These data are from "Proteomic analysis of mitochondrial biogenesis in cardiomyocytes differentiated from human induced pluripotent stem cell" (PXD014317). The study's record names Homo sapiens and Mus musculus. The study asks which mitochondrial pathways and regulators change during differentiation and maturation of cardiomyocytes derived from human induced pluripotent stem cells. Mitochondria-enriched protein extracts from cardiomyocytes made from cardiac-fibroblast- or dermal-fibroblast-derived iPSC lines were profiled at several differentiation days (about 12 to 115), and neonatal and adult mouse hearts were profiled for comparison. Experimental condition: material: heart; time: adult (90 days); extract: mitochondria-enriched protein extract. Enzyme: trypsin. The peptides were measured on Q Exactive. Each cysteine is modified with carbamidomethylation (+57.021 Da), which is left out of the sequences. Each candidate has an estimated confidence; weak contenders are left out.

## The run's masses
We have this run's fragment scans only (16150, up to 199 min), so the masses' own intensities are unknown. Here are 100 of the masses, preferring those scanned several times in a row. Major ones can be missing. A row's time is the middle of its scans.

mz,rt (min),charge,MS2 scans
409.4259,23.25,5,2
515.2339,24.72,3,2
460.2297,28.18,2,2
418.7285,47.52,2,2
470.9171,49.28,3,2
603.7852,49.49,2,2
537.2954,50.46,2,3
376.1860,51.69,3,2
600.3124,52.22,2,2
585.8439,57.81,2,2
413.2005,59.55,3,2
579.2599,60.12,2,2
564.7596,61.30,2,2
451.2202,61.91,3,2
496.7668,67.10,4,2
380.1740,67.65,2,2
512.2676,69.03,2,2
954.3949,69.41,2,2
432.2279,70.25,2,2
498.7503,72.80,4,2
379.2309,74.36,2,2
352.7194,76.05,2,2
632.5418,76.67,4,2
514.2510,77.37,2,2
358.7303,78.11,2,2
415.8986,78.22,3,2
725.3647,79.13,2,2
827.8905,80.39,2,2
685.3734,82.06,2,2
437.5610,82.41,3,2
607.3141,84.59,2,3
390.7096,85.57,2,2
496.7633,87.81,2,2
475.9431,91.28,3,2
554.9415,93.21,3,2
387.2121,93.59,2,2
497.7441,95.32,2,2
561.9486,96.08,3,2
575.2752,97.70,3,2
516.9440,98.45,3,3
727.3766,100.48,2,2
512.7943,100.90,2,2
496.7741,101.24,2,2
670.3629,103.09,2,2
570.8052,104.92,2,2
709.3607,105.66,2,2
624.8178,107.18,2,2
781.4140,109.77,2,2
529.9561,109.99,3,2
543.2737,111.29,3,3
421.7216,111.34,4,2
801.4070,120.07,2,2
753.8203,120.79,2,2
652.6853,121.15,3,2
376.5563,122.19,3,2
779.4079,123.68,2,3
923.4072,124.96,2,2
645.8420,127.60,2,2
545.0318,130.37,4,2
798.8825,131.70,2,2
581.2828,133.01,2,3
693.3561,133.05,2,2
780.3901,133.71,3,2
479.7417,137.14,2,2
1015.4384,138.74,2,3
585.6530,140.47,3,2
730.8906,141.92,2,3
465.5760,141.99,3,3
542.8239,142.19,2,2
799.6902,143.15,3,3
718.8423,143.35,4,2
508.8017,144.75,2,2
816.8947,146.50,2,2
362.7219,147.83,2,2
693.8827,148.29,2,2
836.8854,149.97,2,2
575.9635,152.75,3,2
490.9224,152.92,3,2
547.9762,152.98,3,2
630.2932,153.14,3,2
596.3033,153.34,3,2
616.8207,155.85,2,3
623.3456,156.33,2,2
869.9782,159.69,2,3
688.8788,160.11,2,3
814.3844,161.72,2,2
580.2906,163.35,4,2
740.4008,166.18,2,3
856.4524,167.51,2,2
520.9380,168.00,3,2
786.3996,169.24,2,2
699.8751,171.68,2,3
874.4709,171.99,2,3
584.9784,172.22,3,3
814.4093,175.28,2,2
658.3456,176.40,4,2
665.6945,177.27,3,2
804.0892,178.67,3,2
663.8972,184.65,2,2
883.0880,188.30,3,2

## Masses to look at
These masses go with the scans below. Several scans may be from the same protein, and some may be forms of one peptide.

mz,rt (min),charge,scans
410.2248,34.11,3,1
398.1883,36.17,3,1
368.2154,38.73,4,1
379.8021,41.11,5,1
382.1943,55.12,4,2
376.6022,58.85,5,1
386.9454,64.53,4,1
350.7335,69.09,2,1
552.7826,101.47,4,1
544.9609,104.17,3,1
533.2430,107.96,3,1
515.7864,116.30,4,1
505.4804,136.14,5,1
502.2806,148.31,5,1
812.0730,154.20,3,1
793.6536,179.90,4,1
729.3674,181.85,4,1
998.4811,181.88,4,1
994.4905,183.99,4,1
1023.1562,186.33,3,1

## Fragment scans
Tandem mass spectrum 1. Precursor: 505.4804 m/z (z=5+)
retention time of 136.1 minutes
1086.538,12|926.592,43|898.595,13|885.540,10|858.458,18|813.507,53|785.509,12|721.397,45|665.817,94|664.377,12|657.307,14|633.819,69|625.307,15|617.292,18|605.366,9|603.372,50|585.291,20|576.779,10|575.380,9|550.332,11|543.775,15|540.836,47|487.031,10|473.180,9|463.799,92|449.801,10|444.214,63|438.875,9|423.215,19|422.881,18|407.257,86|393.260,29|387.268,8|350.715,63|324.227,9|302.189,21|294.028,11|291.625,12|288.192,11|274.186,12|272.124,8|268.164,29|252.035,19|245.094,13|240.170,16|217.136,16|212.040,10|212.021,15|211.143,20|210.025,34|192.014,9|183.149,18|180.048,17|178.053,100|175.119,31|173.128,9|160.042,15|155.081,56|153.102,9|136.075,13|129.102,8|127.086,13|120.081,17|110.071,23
ID: HRIPVPILPGLPM[Oxidation]NNHGNYIVR [confident, 99%]
From: Electron transfer flavoprotein-ubiquinone oxidoreductase, mitochondrial (Etfdh, Q921G7)
Fragment ions: y11^2 665.817 | b8^2 463.799 | y11-CH4SO^2 633.819 | b6^2 350.715 | y11^3 444.214 | int(PG) 155.081 | b7 813.507 | b5 603.372 | b10^2 540.836 | y6 721.397 | b8 926.592 | y1 175.119 | int(LPG) 268.164 | immonium H 110.071 | b5^2 302.189 | int(IP) 211.143 | y10-CH4SO^2 585.291 | y10^2 617.292 | y7 858.458 | int(IP-CO) 183.149 | y9^2 543.775 | y11-NH3^2 657.307 | int(PM[Oxidation]) 245.094 | int(PG-CO) 127.086 | a8 898.595 | immonium Y 136.075 | y2 274.186 | y9 1086.538 | a7 785.509 | y5 664.377 | y4 550.332 | a5 575.380 | int(PM[Oxidation]NN) 473.180 | int(PIL) 324.227 | y3 387.268

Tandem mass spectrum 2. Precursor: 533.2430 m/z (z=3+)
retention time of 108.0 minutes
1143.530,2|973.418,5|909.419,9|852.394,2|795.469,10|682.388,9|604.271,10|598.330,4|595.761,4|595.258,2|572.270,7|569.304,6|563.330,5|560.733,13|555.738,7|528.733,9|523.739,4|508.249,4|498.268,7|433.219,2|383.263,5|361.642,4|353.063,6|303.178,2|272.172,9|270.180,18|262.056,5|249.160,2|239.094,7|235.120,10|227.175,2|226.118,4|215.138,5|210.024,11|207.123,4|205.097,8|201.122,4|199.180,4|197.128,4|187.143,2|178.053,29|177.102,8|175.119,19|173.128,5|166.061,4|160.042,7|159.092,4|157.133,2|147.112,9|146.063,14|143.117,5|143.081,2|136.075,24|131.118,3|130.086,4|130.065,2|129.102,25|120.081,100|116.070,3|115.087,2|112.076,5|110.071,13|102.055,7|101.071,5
ID: FGSVPHGGFGM[Oxidation]GFER [confident, 99%]
From: Asparaginyl-tRNA synthetase (Nars2, Q8BGV0)
Fragment ions: immonium F 120.081 | y1 175.119 | immonium H 110.071 | y11^2 604.271 | y9-CH4SO 909.419 | b2 205.097 | a2 177.102 | immonium E 102.055 | y11-CH4SO^2 572.270 | y10^2 555.738 | y9 973.418 | y4 508.249 | y10-CH4SO^2 523.739 | y3^2 226.118 | y3-H2O 433.219 | y11-CH4SO 1143.530 | y8-CH4SO 852.394 | y11-H2O^2 595.258

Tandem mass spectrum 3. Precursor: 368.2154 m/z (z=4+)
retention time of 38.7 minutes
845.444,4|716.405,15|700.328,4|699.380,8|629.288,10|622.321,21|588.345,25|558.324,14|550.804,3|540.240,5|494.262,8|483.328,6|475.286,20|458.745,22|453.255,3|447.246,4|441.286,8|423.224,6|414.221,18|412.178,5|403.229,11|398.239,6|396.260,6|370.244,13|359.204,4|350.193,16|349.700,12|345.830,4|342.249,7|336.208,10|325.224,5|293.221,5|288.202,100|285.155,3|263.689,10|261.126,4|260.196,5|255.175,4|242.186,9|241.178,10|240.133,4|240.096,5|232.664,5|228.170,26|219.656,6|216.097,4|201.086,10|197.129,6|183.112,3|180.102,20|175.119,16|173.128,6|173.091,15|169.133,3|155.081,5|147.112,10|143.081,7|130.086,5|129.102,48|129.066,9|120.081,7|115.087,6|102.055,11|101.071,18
ID: LKQLAAEQGKDIR [confident, 99%]
From: Electron transfer flavoprotein-ubiquinone oxidoreductase, mitochondrial (Etfdh, Q921G7)
Fragment ions: y2 288.202 | y5 588.345 | y8^2 458.745 | y7-H2O^2 414.221 | immonium Q 101.071 | y1 175.119 | y6-NH3^2 350.193 | int(AE-CO) 173.091 | y6 716.405 | b3 370.244 | y6-H2O^2 349.700 | y3 403.229 | immonium E 102.055 | int(AE) 201.086 | b2 242.186 | y9^2 494.262 | y6-NH3 699.380 | a3 342.249 | int(AA) 143.081 | y7^2 423.224 | int(AA-CO) 115.087 | b4 483.328 | y7 845.444 | y10^2 550.804

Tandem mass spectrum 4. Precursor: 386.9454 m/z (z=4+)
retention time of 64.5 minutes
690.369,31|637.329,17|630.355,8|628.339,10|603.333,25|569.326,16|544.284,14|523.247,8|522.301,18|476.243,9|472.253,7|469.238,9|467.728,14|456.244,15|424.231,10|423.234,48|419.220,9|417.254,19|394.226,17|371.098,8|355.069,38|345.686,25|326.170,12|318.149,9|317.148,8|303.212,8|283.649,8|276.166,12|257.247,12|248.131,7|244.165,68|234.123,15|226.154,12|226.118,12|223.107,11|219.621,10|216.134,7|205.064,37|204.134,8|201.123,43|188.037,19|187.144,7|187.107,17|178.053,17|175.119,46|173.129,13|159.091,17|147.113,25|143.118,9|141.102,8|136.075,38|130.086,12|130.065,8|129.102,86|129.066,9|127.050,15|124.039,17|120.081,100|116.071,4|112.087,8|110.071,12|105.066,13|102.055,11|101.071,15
ID: SKSYGANFSWNKR [confident, 99%]
From: NADH dehydrogenase [ubiquinone] iron-sulfur protein 4, mitochondrial (Ndufs4, Q9CXZ1)
Fragment ions: immonium F 120.081 | y1 175.119 | immonium Y 136.075 | y5 690.369 | y5^2 345.686 | y4 603.333 | y3 417.254 | immonium W 159.091 | y7-NH3^2 467.728 | y7^2 476.243 | y6^2 419.220 | immonium R-NH3 112.087 | y2 303.212 | b5 523.247 | b2 216.134

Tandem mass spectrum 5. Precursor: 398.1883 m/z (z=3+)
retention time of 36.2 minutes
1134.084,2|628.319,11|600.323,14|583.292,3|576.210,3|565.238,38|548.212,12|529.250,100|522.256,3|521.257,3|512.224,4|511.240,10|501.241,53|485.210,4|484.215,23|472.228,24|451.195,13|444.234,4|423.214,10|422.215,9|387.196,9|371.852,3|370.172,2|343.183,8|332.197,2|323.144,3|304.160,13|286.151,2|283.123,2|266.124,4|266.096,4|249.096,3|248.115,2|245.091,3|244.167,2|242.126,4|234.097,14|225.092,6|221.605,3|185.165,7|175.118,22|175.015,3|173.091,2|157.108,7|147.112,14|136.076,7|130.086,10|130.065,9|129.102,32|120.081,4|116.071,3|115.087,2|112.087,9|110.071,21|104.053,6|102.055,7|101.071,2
ID: RWEGVNM[Oxidation]ER [confident, 99%]
From: Electron transfer flavoprotein-ubiquinone oxidoreductase, mitochondrial (Etfdh, Q921G7)
Fragment ions: b4 529.250 | y4-CH4SO 501.241 | y4 565.238 | b3 472.228 | y1 175.118 | a5 600.323 | y3 451.195 | y2 304.160 | y4-NH3 548.212 | b5 628.319 | b4-H2O 511.240 | immonium R-NH3 112.087 | y3-CH4SO 387.196 | b2 343.183 | immonium E 102.055 | y1-H2O 157.108 | immonium M 104.053 | a3 444.234 | b4-NH3 512.224 | y2-H2O 286.151 | y4^2 283.123

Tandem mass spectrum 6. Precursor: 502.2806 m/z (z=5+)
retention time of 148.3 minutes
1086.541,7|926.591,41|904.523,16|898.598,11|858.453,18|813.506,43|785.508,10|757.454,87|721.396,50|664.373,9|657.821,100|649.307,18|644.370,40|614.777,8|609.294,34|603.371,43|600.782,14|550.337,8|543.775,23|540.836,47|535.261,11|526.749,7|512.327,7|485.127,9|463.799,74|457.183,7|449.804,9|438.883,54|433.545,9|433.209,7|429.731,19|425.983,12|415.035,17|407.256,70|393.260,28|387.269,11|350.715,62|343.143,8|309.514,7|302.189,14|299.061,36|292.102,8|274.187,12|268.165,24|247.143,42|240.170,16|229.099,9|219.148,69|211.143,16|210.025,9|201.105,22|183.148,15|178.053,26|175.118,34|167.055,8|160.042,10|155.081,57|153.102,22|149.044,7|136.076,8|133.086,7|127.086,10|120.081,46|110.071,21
Compared with scan 1, this peptide measures about 16.00 Da lighter. Shared peaks include scan 1's y2, y3, y4, y5, y6, y7, y9 and y9^2. Shifted by that mass, divided by the ion's charge: that scan's y10^2 to 609.294, y11^2 to 657.821, y11^3 to 438.883.
ID: HRIPVPILPGLPMNNHGNYIVR [confident, 99%]
From: Electron transfer flavoprotein-ubiquinone oxidoreductase, mitochondrial (Etfdh, Q921G7)
Fragment ions: y11^2 657.821 | b8^2 463.799 | b6^2 350.715 | int(PG) 155.081 | y11^3 438.883 | y6 721.396 | b10^2 540.836 | b5 603.371 | b7 813.506 | b8 926.591 | y1 175.118 | y10^2 609.294 | int(LPG) 268.165 | y9^2 543.775 | int(PM-CO) 201.105 | immonium H 110.071 | y7^2 429.731 | y11-NH3^2 649.307 | y7 858.453 | int(IP) 211.143 | int(IP-CO) 183.148 | b5^2 302.189 | y10-NH3^2 600.782 | y2 274.187 | a8 898.598 | y3 387.269 | y9-NH3^2 535.261 | int(PG-CO) 127.086 | a7 785.508 | y5 664.373 | int(PM) 229.099 | immonium Y 136.076 | y4 550.337 | int(PMN) 343.143 | int(PMNN) 457.183 | y9 1086.541 | b9^2 512.327

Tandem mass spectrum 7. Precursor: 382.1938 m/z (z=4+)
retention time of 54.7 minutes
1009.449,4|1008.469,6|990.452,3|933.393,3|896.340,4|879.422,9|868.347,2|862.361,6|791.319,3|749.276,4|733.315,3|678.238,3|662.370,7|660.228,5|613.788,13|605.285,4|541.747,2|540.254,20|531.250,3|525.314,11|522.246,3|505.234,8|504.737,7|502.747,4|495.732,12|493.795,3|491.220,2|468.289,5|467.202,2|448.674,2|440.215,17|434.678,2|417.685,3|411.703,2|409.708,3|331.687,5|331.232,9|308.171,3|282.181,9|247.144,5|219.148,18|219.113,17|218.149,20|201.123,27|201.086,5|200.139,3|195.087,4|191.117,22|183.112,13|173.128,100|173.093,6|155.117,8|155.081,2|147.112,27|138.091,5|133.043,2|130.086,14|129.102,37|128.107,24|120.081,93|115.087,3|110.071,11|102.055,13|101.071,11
ID: VTVFAEGCHGHLAK [confident, 99%]
From: Electron transfer flavoprotein-ubiquinone oxidoreductase, mitochondrial (Etfdh, Q921G7)
Fragment ions: a2 173.128 | immonium F 120.081 | y1-H2O 129.102 | b2 201.123 | y1 147.112 | int(FA-CO) 191.117 | y2 218.149 | y10^2 540.254 | int(VF-CO) 219.148 | y8^2 440.215 | int(FA) 219.113 | y1-NH3 130.086 | b2-H2O 183.112 | immonium E 102.055 | y11^2 613.788 | y9-H2O^2 495.732 | immonium H 110.071 | y5 525.314 | b3-H2O 282.181 | y3 331.232 | y8 879.422 | y9^2 13C 505.234 | y9^2 504.737 | y6 662.370 | int(AE-CO) 173.093 | y9 1008.469 | y6^2 331.687 | int(VF) 247.144 | y4 468.289 | int(AE) 201.086 | int(HG) 195.087 | y2-H2O 200.139 | y9-H2O 990.452 | int(GHL) 308.171 | y10-H2O^2 531.250 | immonium C(cam) 133.043 | y7^2 411.703

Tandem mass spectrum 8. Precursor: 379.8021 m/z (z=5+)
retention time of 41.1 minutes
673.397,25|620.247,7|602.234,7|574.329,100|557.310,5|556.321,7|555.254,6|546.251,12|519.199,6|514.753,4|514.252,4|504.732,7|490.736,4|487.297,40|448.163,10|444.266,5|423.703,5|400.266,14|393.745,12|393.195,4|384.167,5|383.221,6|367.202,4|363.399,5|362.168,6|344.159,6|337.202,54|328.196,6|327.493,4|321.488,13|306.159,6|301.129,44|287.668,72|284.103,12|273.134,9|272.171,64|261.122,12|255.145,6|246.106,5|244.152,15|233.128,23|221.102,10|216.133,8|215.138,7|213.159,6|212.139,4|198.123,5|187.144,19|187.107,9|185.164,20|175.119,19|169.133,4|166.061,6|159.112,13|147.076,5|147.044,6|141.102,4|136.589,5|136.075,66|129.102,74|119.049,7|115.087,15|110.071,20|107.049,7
ID: YHM[Oxidation]ATKPYTIVSSKPR [confident, 99%]
From: NADH dehydrogenase [ubiquinone] 1 beta subcomplex subunit 6 (Ndufb6, Q3UIU2)
Fragment ions: y5 574.329 | y5^2 287.668 | immonium Y 136.075 | y2 272.171 | y6^2 337.202 | b2 301.129 | y4 487.297 | y6 673.397 | int(PY-CO) 233.128 | int(IV-CO) 185.164 | immonium H 110.071 | int(TI-CO) 187.144 | y1 175.119 | y4^2 244.152 | y3 400.266 | int(VS-CO) 159.112 | y7^2 393.745 | b9-H2O^2 546.251 | int(PY) 261.122 | b3 448.163 | int(VS) 187.107 | a2 273.134 | int(SK) 216.133 | b8^2 504.732 | int(TI) 215.138 | b5-H2O 602.234 | b5 620.247 | y5-H2O 556.321 | int(IV) 213.159 | y2-NH3 255.145 | b4 519.199 | b9^2 555.254 | int(PYT) 362.168 | y10^3 383.221 | int(PYT-H2O) 344.159 | y6-H2O^2 328.196 | y2^2 136.589 | y8^2 444.266 | b3-CH4SO 384.167 | int(SK-H2O) 198.123

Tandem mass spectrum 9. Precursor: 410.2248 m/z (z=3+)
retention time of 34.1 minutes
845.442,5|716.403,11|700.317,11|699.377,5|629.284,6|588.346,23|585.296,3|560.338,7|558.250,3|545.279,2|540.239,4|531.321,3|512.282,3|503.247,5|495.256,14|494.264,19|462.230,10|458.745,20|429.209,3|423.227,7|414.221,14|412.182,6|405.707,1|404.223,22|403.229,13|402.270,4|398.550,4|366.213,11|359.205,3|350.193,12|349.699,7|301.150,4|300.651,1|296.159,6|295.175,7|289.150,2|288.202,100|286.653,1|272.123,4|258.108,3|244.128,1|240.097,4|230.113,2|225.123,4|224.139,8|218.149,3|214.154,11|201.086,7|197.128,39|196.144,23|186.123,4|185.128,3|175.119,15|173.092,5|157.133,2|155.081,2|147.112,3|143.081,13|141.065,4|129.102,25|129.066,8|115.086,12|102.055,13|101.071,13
Compared with scan 3, the neutral mass is about 241.18 Da lighter. The peaks in common include scan 3's y2, y3, y5, y6, y7, y7^2, y8^2 and y9^2.
ID: QLAAEQGKDIR [confident, 99%]
From: Electron transfer flavoprotein-ubiquinone oxidoreductase, mitochondrial (Etfdh, Q921G7)
Fragment ions: y2 288.202 | y5 588.346 | parent-H2O^3 404.223 | y8^2 458.745 | y9^2 494.264 | y1 175.119 | y7-H2O^2 414.221 | b5-H2O 495.256 | y3 403.229 | immonium E 102.055 | a1 101.071 | int(AA) 143.081 | y6-NH3^2 350.193 | int(AA-CO) 115.086 | a2 214.154 | b4-H2O 366.213 | y6 716.403 | b9-H2O^2 462.230 | b2-H2O 224.139 | b3-H2O 295.175 | y7^2 423.227 | y6-H2O^2 349.699 | int(AE) 201.086 | b3-NH3 296.159 | y7 845.442 | int(AE-CO) 173.092 | y6-NH3 699.377 | int(EQ-H2O) 240.097 | b2-NH3 225.123 | int(AAE) 272.123 | int(GKD) 301.150 | int(GK) 186.123 | y4 531.321 | int(EQ) 258.108 | int(LA) 185.128 | int(QGKD) 429.209 | int(LA-CO) 157.133 | int(EQ-CO) 230.113 | int(KD) 244.128

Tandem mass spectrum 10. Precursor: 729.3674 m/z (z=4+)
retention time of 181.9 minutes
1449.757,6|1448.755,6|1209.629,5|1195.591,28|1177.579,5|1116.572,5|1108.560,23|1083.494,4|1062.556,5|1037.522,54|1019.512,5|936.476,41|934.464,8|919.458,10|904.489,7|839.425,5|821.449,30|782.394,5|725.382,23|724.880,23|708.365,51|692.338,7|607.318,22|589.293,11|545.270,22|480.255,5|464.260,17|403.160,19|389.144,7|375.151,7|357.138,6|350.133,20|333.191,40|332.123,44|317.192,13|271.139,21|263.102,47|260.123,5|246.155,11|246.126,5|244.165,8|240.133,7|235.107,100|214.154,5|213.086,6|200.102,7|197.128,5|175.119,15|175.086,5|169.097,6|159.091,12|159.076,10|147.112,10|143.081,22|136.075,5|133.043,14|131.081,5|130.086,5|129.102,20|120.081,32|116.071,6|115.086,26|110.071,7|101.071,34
ID: AAQIGAHTLSGACLDPAAFKELFPDWK [probable, 90%]
From: Electron transfer flavoprotein-ubiquinone oxidoreductase, mitochondrial (Etfdh, Q921G7)
Fragment ions: y2 333.191 | immonium Q 101.071 | immonium F 120.081 | a2 115.086 | y12^2 13C 725.382 | y12^2 724.880 | b2 143.081 | y4 545.270 | b3 271.139 | y1-H2O 129.102 | immonium C(cam) 133.043 | immonium W 159.091 | y1 147.112 | y7 934.464 | int(PAA) 240.133 | int(CLD) 389.144 | immonium H 110.071 | y5 692.338 | y12 13C 1449.757 | y12 1448.755 | y8 1062.556 | y1-NH3 130.086 | y9 1209.629

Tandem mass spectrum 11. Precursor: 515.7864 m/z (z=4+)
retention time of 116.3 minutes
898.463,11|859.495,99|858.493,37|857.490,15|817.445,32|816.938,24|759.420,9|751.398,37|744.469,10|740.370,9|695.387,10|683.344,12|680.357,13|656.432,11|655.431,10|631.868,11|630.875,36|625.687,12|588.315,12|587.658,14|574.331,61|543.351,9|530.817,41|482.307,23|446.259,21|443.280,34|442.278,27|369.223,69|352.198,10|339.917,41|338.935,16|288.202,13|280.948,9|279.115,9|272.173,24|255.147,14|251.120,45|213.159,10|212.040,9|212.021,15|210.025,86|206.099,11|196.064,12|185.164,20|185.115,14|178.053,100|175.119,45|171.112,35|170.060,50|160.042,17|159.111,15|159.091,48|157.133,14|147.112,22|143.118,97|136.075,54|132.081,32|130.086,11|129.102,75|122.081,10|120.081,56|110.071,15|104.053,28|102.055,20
ID: WLKDQELSPREPVLPPR [confident, 99%]
From: NADH dehydrogenase [ubiquinone] 1 beta subcomplex subunit 6 (Ndufb6, Q3UIU2)
Fragment ions: y3 369.223 | y10^2 574.331 | immonium W 159.091 | y1 175.119 | y9^2 530.817 | y11^2 630.875 | y14^2 13C 817.445 | y2 272.173 | y14^2 816.938 | y4 482.307 | immonium E 102.055 | y3^2 185.115 | y15^3 587.658 | y2-NH3 255.147 | b11-NH3^2 683.344 | y3-NH3 352.198 | y12^2 695.387 | y13^2 759.420

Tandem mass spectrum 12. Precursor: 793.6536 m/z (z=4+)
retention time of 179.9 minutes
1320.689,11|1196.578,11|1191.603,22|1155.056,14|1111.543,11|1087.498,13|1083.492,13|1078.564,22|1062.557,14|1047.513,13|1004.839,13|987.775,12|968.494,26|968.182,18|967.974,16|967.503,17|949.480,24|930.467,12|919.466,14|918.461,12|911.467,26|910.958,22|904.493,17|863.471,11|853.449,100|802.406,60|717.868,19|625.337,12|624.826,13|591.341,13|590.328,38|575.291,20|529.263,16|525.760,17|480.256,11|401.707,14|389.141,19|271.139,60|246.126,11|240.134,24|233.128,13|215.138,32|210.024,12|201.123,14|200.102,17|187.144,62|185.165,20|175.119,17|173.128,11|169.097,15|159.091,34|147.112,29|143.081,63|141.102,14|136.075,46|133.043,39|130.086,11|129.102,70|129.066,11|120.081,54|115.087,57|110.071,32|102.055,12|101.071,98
Relative to scan 10, the neutral mass is about 257.14 Da heavier. The peaks in common include that scan's b2, b3 and y1. Shifted by that mass, divided by the ion's charge: scan 10's y2 to 590.328 (y4 here), y4 to 802.406 (y6 here), y5 to 949.480 (y7 here), y7 to 1191.603 (y9 here), y12^2 to 853.449 (y14^2 here).
ID: AAQIGAHTLSGACLDPAAFKELFPDWKEK [confident, 99%]
From: Electron transfer flavoprotein-ubiquinone oxidoreductase, mitochondrial (Etfdh, Q921G7)
Fragment ions: y14^2 853.449 | immonium Q 101.071 | y1-H2O 129.102 | b2 143.081 | int(TL-CO) 187.144 | b3 271.139 | y6 802.406 | a2 115.087 | immonium F 120.081 | immonium C(cam) 133.043 | y4 590.328 | immonium W 159.091 | immonium H 110.071 | int(TL) 215.138 | y1 147.112 | y15^2 13C 911.467 | int(PAA) 240.134 | y7 949.480 | y9 1191.603 | b12 1078.564 | y15^2 910.958 | int(AQ) 200.102 | y16^2 967.503 | int(PA) 169.097 | int(LS) 201.123 | int(PA-CO) 141.102 | y20^2 1155.056 | y8 1062.557 | y6^2 401.707 | y17^2 1047.513 | immonium E 102.055 | y1-NH3 130.086 | y19^2 1111.543 | int(LS-CO) 173.128 | int(GA) 129.066 | b9 863.471

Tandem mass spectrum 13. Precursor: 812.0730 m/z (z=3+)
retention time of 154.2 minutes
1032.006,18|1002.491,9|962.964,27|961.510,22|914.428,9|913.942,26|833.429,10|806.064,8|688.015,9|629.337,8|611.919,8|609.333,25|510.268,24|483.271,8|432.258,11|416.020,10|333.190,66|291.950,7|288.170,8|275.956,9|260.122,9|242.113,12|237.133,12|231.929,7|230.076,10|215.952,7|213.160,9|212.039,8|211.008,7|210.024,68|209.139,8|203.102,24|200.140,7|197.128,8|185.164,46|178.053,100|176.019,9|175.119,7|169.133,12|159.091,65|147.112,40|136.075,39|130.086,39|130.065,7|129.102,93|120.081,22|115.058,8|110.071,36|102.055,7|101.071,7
ID: TTGLHVTEYEDNLKQSWVWK [confident, 99%]
From: Electron transfer flavoprotein-ubiquinone oxidoreductase, mitochondrial (Etfdh, Q921G7)
Fragment ions: y1-H2O 129.102 | y2 333.190 | immonium W 159.091 | y1 147.112 | y1-NH3 130.086 | immonium Y 136.075 | immonium H 110.071 | y15^2 962.964 | b6 609.333 | b5 510.268 | b2 203.102 | y7 961.510 | int(HV) 237.133 | b3-H2O 242.113 | y3 432.258 | y6 833.429 | int(DN) 230.076 | b3 260.122 | b9 1002.491 | parent-H2O^3 806.064 | int(HV-CO) 209.139 | immonium E 102.055 | immonium Q 101.071

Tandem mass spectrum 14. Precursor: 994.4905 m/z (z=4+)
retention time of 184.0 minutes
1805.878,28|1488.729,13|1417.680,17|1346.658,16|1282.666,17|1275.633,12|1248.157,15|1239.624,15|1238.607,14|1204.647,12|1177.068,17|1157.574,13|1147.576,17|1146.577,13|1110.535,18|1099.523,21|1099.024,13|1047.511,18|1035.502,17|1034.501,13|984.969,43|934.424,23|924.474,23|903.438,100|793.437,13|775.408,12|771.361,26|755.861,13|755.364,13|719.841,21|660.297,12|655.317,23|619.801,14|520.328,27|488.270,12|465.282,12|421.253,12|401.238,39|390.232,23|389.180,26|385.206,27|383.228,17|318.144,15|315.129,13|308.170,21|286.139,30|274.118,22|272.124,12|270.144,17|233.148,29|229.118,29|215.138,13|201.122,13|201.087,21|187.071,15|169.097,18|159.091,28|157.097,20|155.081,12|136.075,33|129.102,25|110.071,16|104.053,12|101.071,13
ID: LGHLVSWMGEQAEALGVEVYPGYAAAEVLYHEDGSVK [probable, 90%]
From: Electron transfer flavoprotein-ubiquinone oxidoreductase, mitochondrial (Etfdh, Q921G7)
Fragment ions: y17^2 903.438 | y18^2 984.969 | immonium Y 136.075 | int(GVE) 286.139 | int(VE) 229.118 | immonium W 159.091 | y17 1805.878 | b5 520.328 | int(AEAL) 385.206 | y7 771.361 | int(PGYA) 389.180 | y1-H2O 129.102 | y8 934.424 | b12^2 655.317 | y4 390.232 | b8 924.474 | int(SW) 274.118 | b13^2 719.841 | y20^2 13C 1099.523 | b3 308.170 | int(AE) 201.087 | int(GV) 157.097 | b10 1110.535 | y9 1047.511 | y10 13C 1147.576 | y22^2 1177.068 | y13 1417.680 | y12 1346.658 | immonium H 110.071 | int(GE) 187.071 | int(YPG) 318.144 | b11^2 619.801 | b11 1238.607 | b14^2 13C 755.861 | int(GEQ) 315.129 | y19^2 1034.501 | immonium Q 101.071 | y20^2 1099.024 | b32^3 1157.574 | b14^2 755.364 | b7 793.437 | y14 1488.729 | y10 1146.577 | int(VE-CO) 201.122 | int(PG) 155.081 | y11 1275.633 | b4 421.253 | int(AEA) 272.124 | immonium M 104.053

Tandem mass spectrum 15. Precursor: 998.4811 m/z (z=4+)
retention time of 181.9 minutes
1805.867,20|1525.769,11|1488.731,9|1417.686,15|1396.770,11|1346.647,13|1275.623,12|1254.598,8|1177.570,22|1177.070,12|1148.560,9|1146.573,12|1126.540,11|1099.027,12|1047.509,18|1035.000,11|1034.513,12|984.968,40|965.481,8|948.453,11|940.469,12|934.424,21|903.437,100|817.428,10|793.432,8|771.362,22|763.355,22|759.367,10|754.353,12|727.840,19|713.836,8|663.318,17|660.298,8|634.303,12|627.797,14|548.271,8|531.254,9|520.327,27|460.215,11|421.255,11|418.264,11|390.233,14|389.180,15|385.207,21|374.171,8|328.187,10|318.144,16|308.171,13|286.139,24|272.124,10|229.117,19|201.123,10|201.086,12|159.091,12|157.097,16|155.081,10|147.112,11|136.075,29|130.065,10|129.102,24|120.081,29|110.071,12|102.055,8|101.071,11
Against scan 14, this peptide measures about 15.96 Da heavier. The peaks in common include that scan's y12, y13, y14, y17, y17^2, y18^2, y20^2 and y22^2. Shifted by that mass, divided by the ion's charge: that scan's b11^2 to 627.797, b13^2 to 727.840, b14^2 to 763.355.
ID: LGHLVSWM[Oxidation]GEQAEALGVEVYPGYAAAEVLYHEDGSVK [confident, 99%]
From: Electron transfer flavoprotein-ubiquinone oxidoreductase, mitochondrial (Etfdh, Q921G7)
Fragment ions: y17^2 903.437 | y18^2 984.968 | immonium Y 136.075 | b5 520.327 | y1-H2O 129.102 | int(GVE) 286.139 | y7 771.362 | b14^2 763.355 | y22^2 13C 1177.570 | y8 934.424 | int(AEAL) 385.207 | y17 1805.867 | b13^2 727.840 | int(VE) 229.117 | y9 1047.509 | b12^2 663.318 | int(GV) 157.097 | int(YPG) 318.144 | int(PGYA) 389.180 | y13 1417.686 | b11^2 627.797 | y4 390.233 | y12 1346.647 | b3 308.171 | y22^2 1177.070 | immonium W 159.091 | y10 1146.573 | y20^2 1099.027 | int(AE) 201.086 | b8 940.469 | immonium H 110.071 | b14-H2O^2 754.353 | y11 1275.623 | y6 634.303 | b10 1126.540 | immonium Q 101.071 | b4 421.255 | y1 147.112 | int(PGYAA) 460.215 | int(AEA) 272.124 | int(VEV) 328.187 | int(VE-CO) 201.123 | int(PG) 155.081 | int(PGYAAA) 531.254 | y14 1488.731 | y21^2 1148.560 | b11 1254.598 | b7 793.432 | immonium E 102.055

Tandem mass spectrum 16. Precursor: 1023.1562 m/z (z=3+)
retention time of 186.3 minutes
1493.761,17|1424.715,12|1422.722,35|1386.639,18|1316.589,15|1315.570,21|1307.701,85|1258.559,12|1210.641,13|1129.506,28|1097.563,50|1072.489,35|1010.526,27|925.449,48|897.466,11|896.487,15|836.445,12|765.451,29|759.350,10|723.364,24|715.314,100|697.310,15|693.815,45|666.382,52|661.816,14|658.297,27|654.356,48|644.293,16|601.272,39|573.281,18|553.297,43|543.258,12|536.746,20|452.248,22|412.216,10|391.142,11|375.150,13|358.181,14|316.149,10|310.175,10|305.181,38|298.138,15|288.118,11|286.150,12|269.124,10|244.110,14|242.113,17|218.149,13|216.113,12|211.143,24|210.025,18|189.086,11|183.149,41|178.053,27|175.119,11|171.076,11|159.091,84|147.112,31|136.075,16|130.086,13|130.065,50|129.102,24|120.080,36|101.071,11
ID: ERWENPLM[Oxidation]GWASTADPLSNMVLTFSAK [confident, 99%]
From: NADH dehydrogenase [ubiquinone] iron-sulfur protein 4, mitochondrial (Ndufs4, Q9CXZ1)
Fragment ions: b5 715.314 | y12 1307.701 | immonium W 159.091 | y6 666.382 | y10 1097.563 | y12^2 654.356 | b7 925.449 | b11^2 693.815 | y5 553.297 | int(PL-CO) 183.149 | b4 601.272 | y3 305.181 | immonium F 120.080 | b8 1072.489 | y13 1422.722 | y1 147.112 | y7 765.451 | b9 1129.506 | y9 1010.526 | b10^2 658.297 | int(PL) 211.143 | y1-H2O 129.102 | y4 452.248 | b8^2 536.746 | y14 1493.761 | b5-H2O 697.310 | y8 896.487 | int(PLM[Oxidation]) 358.181 | int(GW) 244.110 | y2 218.149 | int(STAD) 375.150 | y1-NH3 130.086 | y11 1210.641 | b2 286.150 | int(GW-CO) 216.113 | int(PLSNM) 543.258 | int(TAD) 288.118 | int(M[Oxidation]GW) 391.142 | int(ST-H2O) 171.076 | int(ST) 189.086 | b2-NH3 269.124 | int(PLSN) 412.216

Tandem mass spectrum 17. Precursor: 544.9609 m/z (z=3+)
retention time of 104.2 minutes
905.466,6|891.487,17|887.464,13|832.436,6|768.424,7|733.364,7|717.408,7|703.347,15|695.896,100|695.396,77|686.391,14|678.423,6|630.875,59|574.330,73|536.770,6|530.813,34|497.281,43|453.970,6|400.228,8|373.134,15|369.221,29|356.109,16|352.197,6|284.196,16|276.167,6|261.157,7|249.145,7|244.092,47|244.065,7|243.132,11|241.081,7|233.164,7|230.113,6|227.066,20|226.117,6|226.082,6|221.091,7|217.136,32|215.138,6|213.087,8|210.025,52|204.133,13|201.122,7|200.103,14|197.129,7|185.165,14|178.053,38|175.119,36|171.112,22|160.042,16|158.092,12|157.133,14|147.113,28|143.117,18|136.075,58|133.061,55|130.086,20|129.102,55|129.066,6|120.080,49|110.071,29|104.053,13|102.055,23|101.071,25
Against scan 11, this peptide measures about 427.26 Da lighter. Recurring here: scan 11's y1, y3, y9^2, y10^2, y11^2 and y12^2.
ID: DQELSPREPVLPPR [confident, 99%]
From: NADH dehydrogenase [ubiquinone] 1 beta subcomplex subunit 6 (Ndufb6, Q3UIU2)
Fragment ions: y12^2 13C 695.896 | y12^2 695.396 | y10^2 574.330 | y11^2 630.875 | b2 244.092 | y1 175.119 | y9^2 530.813 | y3 369.221 | immonium Q 101.071 | immonium E 102.055 | b2-NH3 227.066 | b3-NH3 356.109 | b3 373.134 | y12-H2O^2 686.391 | y1-NH3 158.092 | y3-NH3 352.197 | b2-H2O 226.082 | y6 678.423

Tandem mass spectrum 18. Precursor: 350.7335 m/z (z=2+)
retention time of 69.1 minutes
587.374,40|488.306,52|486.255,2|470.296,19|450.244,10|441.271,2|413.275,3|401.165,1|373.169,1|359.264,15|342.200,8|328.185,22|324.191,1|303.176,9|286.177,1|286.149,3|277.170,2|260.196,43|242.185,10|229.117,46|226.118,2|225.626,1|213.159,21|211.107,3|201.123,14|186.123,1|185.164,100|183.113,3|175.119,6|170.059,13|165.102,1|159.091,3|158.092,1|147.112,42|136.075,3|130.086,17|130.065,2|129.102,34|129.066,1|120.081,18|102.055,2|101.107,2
ID: unidentified

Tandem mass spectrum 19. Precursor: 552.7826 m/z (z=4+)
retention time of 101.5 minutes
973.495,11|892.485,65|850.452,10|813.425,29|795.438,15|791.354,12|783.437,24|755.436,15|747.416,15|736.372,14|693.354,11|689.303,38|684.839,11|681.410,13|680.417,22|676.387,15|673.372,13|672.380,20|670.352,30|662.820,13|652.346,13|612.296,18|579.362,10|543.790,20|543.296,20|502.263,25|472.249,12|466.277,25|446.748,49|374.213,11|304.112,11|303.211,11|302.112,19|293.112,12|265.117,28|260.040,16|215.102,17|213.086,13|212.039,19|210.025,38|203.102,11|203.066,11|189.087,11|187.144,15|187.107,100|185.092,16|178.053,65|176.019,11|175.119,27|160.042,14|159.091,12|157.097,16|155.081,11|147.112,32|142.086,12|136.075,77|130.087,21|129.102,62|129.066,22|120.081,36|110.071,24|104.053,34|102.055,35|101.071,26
ID: DVTRPTITTSDEPDTLYKR [confident, 99%]
From: Small ribosomal subunit protein uS10m (Mrps10, Q80ZK0)
Fragment ions: a2 187.107 | immonium Y 136.075 | y7 892.485 | y7^2 446.748 | immonium E 102.055 | b6 670.352 | y1 175.119 | y8-H2O^2 502.263 | y3 466.277 | b7 783.437 | y5 680.417 | y10^2 612.296 | b2 215.102 | y6 795.438 | a7 755.436 | y11^2 662.820 | b6-H2O 652.346 | b4 472.249 | int(TSD) 304.112 | y2 303.211 | y4 579.362

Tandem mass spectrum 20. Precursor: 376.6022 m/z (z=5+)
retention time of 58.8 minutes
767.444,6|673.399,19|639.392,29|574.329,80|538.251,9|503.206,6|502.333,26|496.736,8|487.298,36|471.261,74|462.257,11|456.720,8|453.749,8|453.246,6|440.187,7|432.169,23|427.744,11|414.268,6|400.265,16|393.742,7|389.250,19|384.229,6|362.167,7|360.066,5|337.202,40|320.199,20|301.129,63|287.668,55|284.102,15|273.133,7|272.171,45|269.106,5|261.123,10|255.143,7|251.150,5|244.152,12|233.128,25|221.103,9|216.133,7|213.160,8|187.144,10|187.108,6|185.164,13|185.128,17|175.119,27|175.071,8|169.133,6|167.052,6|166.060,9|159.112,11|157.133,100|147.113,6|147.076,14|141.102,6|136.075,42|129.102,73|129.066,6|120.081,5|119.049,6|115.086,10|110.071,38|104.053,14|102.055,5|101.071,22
Relative to scan 8, the neutral mass is about 16.00 Da lighter. Recurring here: scan 8's y3, y4, y4^2, y5, y5^2, y6, y6^2 and y7^2. Moved by the same mass, divided by the ion's charge: scan 8's b3 to 432.169, b4 to 503.206, b8^2 to 496.736.
ID: YHMATKPYTIVSSKPR [confident, 99%]
From: NADH dehydrogenase [ubiquinone] 1 beta subcomplex subunit 6 (Ndufb6, Q3UIU2)
Fragment ions: y5 574.329 | b2 301.129 | y5^2 287.668 | y2 272.171 | immonium Y 136.075 | y6^2 337.202 | immonium H 110.071 | y4 487.298 | y1 175.119 | int(PY-CO) 233.128 | b3 432.169 | y6 673.399 | y3 400.265 | immonium M 104.053 | int(SS-CO) 147.076 | int(IV-CO) 185.164 | y4^2 244.152 | int(VS-CO) 159.112 | int(PY) 261.123 | b9-H2O^2 538.251 | int(SS) 175.071 | b8^2 496.736 | int(IV) 213.160 | a2 273.133 | y2-NH3 255.143 | int(SK) 216.133 | y7^2 393.742 | b4 503.206 | int(VS) 187.108 | int(HM) 269.106

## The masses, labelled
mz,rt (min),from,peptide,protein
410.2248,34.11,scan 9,QLAAEQGKDIR,Etfdh
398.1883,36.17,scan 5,RWEGVNM[Oxidation]ER,Etfdh
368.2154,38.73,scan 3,LKQLAAEQGKDIR,Etfdh
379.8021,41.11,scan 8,YHM[Oxidation]ATKPYTIVSSKPR,Ndufb6
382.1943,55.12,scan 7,VTVFAEGCHGHLAK,Etfdh
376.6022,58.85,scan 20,YHMATKPYTIVSSKPR,Ndufb6
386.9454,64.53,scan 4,SKSYGANFSWNKR,Ndufs4
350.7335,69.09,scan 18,no label,-
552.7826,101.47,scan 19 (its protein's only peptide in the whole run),DVTRPTITTSDEPDTLYKR,Mrps10 (rests on one peptide)
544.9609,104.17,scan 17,DQELSPREPVLPPR,Ndufb6
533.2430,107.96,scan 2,FGSVPHGGFGM[Oxidation]GFER,Nars2
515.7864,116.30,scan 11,WLKDQELSPREPVLPPR,Ndufb6
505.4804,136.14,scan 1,HRIPVPILPGLPM[Oxidation]NNHGNYIVR,Etfdh
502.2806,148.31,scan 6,HRIPVPILPGLPMNNHGNYIVR,Etfdh
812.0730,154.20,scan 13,TTGLHVTEYEDNLKQSWVWK,Etfdh
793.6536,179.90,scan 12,AAQIGAHTLSGACLDPAAFKELFPDWKEK,Etfdh
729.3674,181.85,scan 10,AAQIGAHTLSGACLDPAAFKELFPDWK,Etfdh
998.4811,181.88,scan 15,LGHLVSWM[Oxidation]GEQAEALGVEVYPGYAAAEVLYHEDGSVK,Etfdh
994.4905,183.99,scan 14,LGHLVSWMGEQAEALGVEVYPGYAAAEVLYHEDGSVK,Etfdh
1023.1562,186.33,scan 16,ERWENPLM[Oxidation]GWASTADPLSNMVLTFSAK,Ndufs4

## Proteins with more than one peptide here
- Scans 1, 3, 5, 6, 7, 9, 10, 12, 13, 14 and 15: 9 peptides of Electron transfer flavoprotein-ubiquinone oxidoreductase, mitochondrial (Etfdh, Q921G7). These scans cover residues 55-63, 86-98, 105-133, 153-211, 240-253 and 426-445 of its 616 residues.
- Scans 4 and 16: 2 peptides of NADH dehydrogenase [ubiquinone] iron-sulfur protein 4, mitochondrial (Ndufs4, Q9CXZ1). These scans cover residues 105-131 and 157-169 of its 175 residues.
- Scans 8, 11, 17 and 20: 3 peptides of NADH dehydrogenase [ubiquinone] 1 beta subcomplex subunit 6 (Ndufb6, Q3UIU2). These scans cover residues 22-38 and 88-103 of its 128 residues.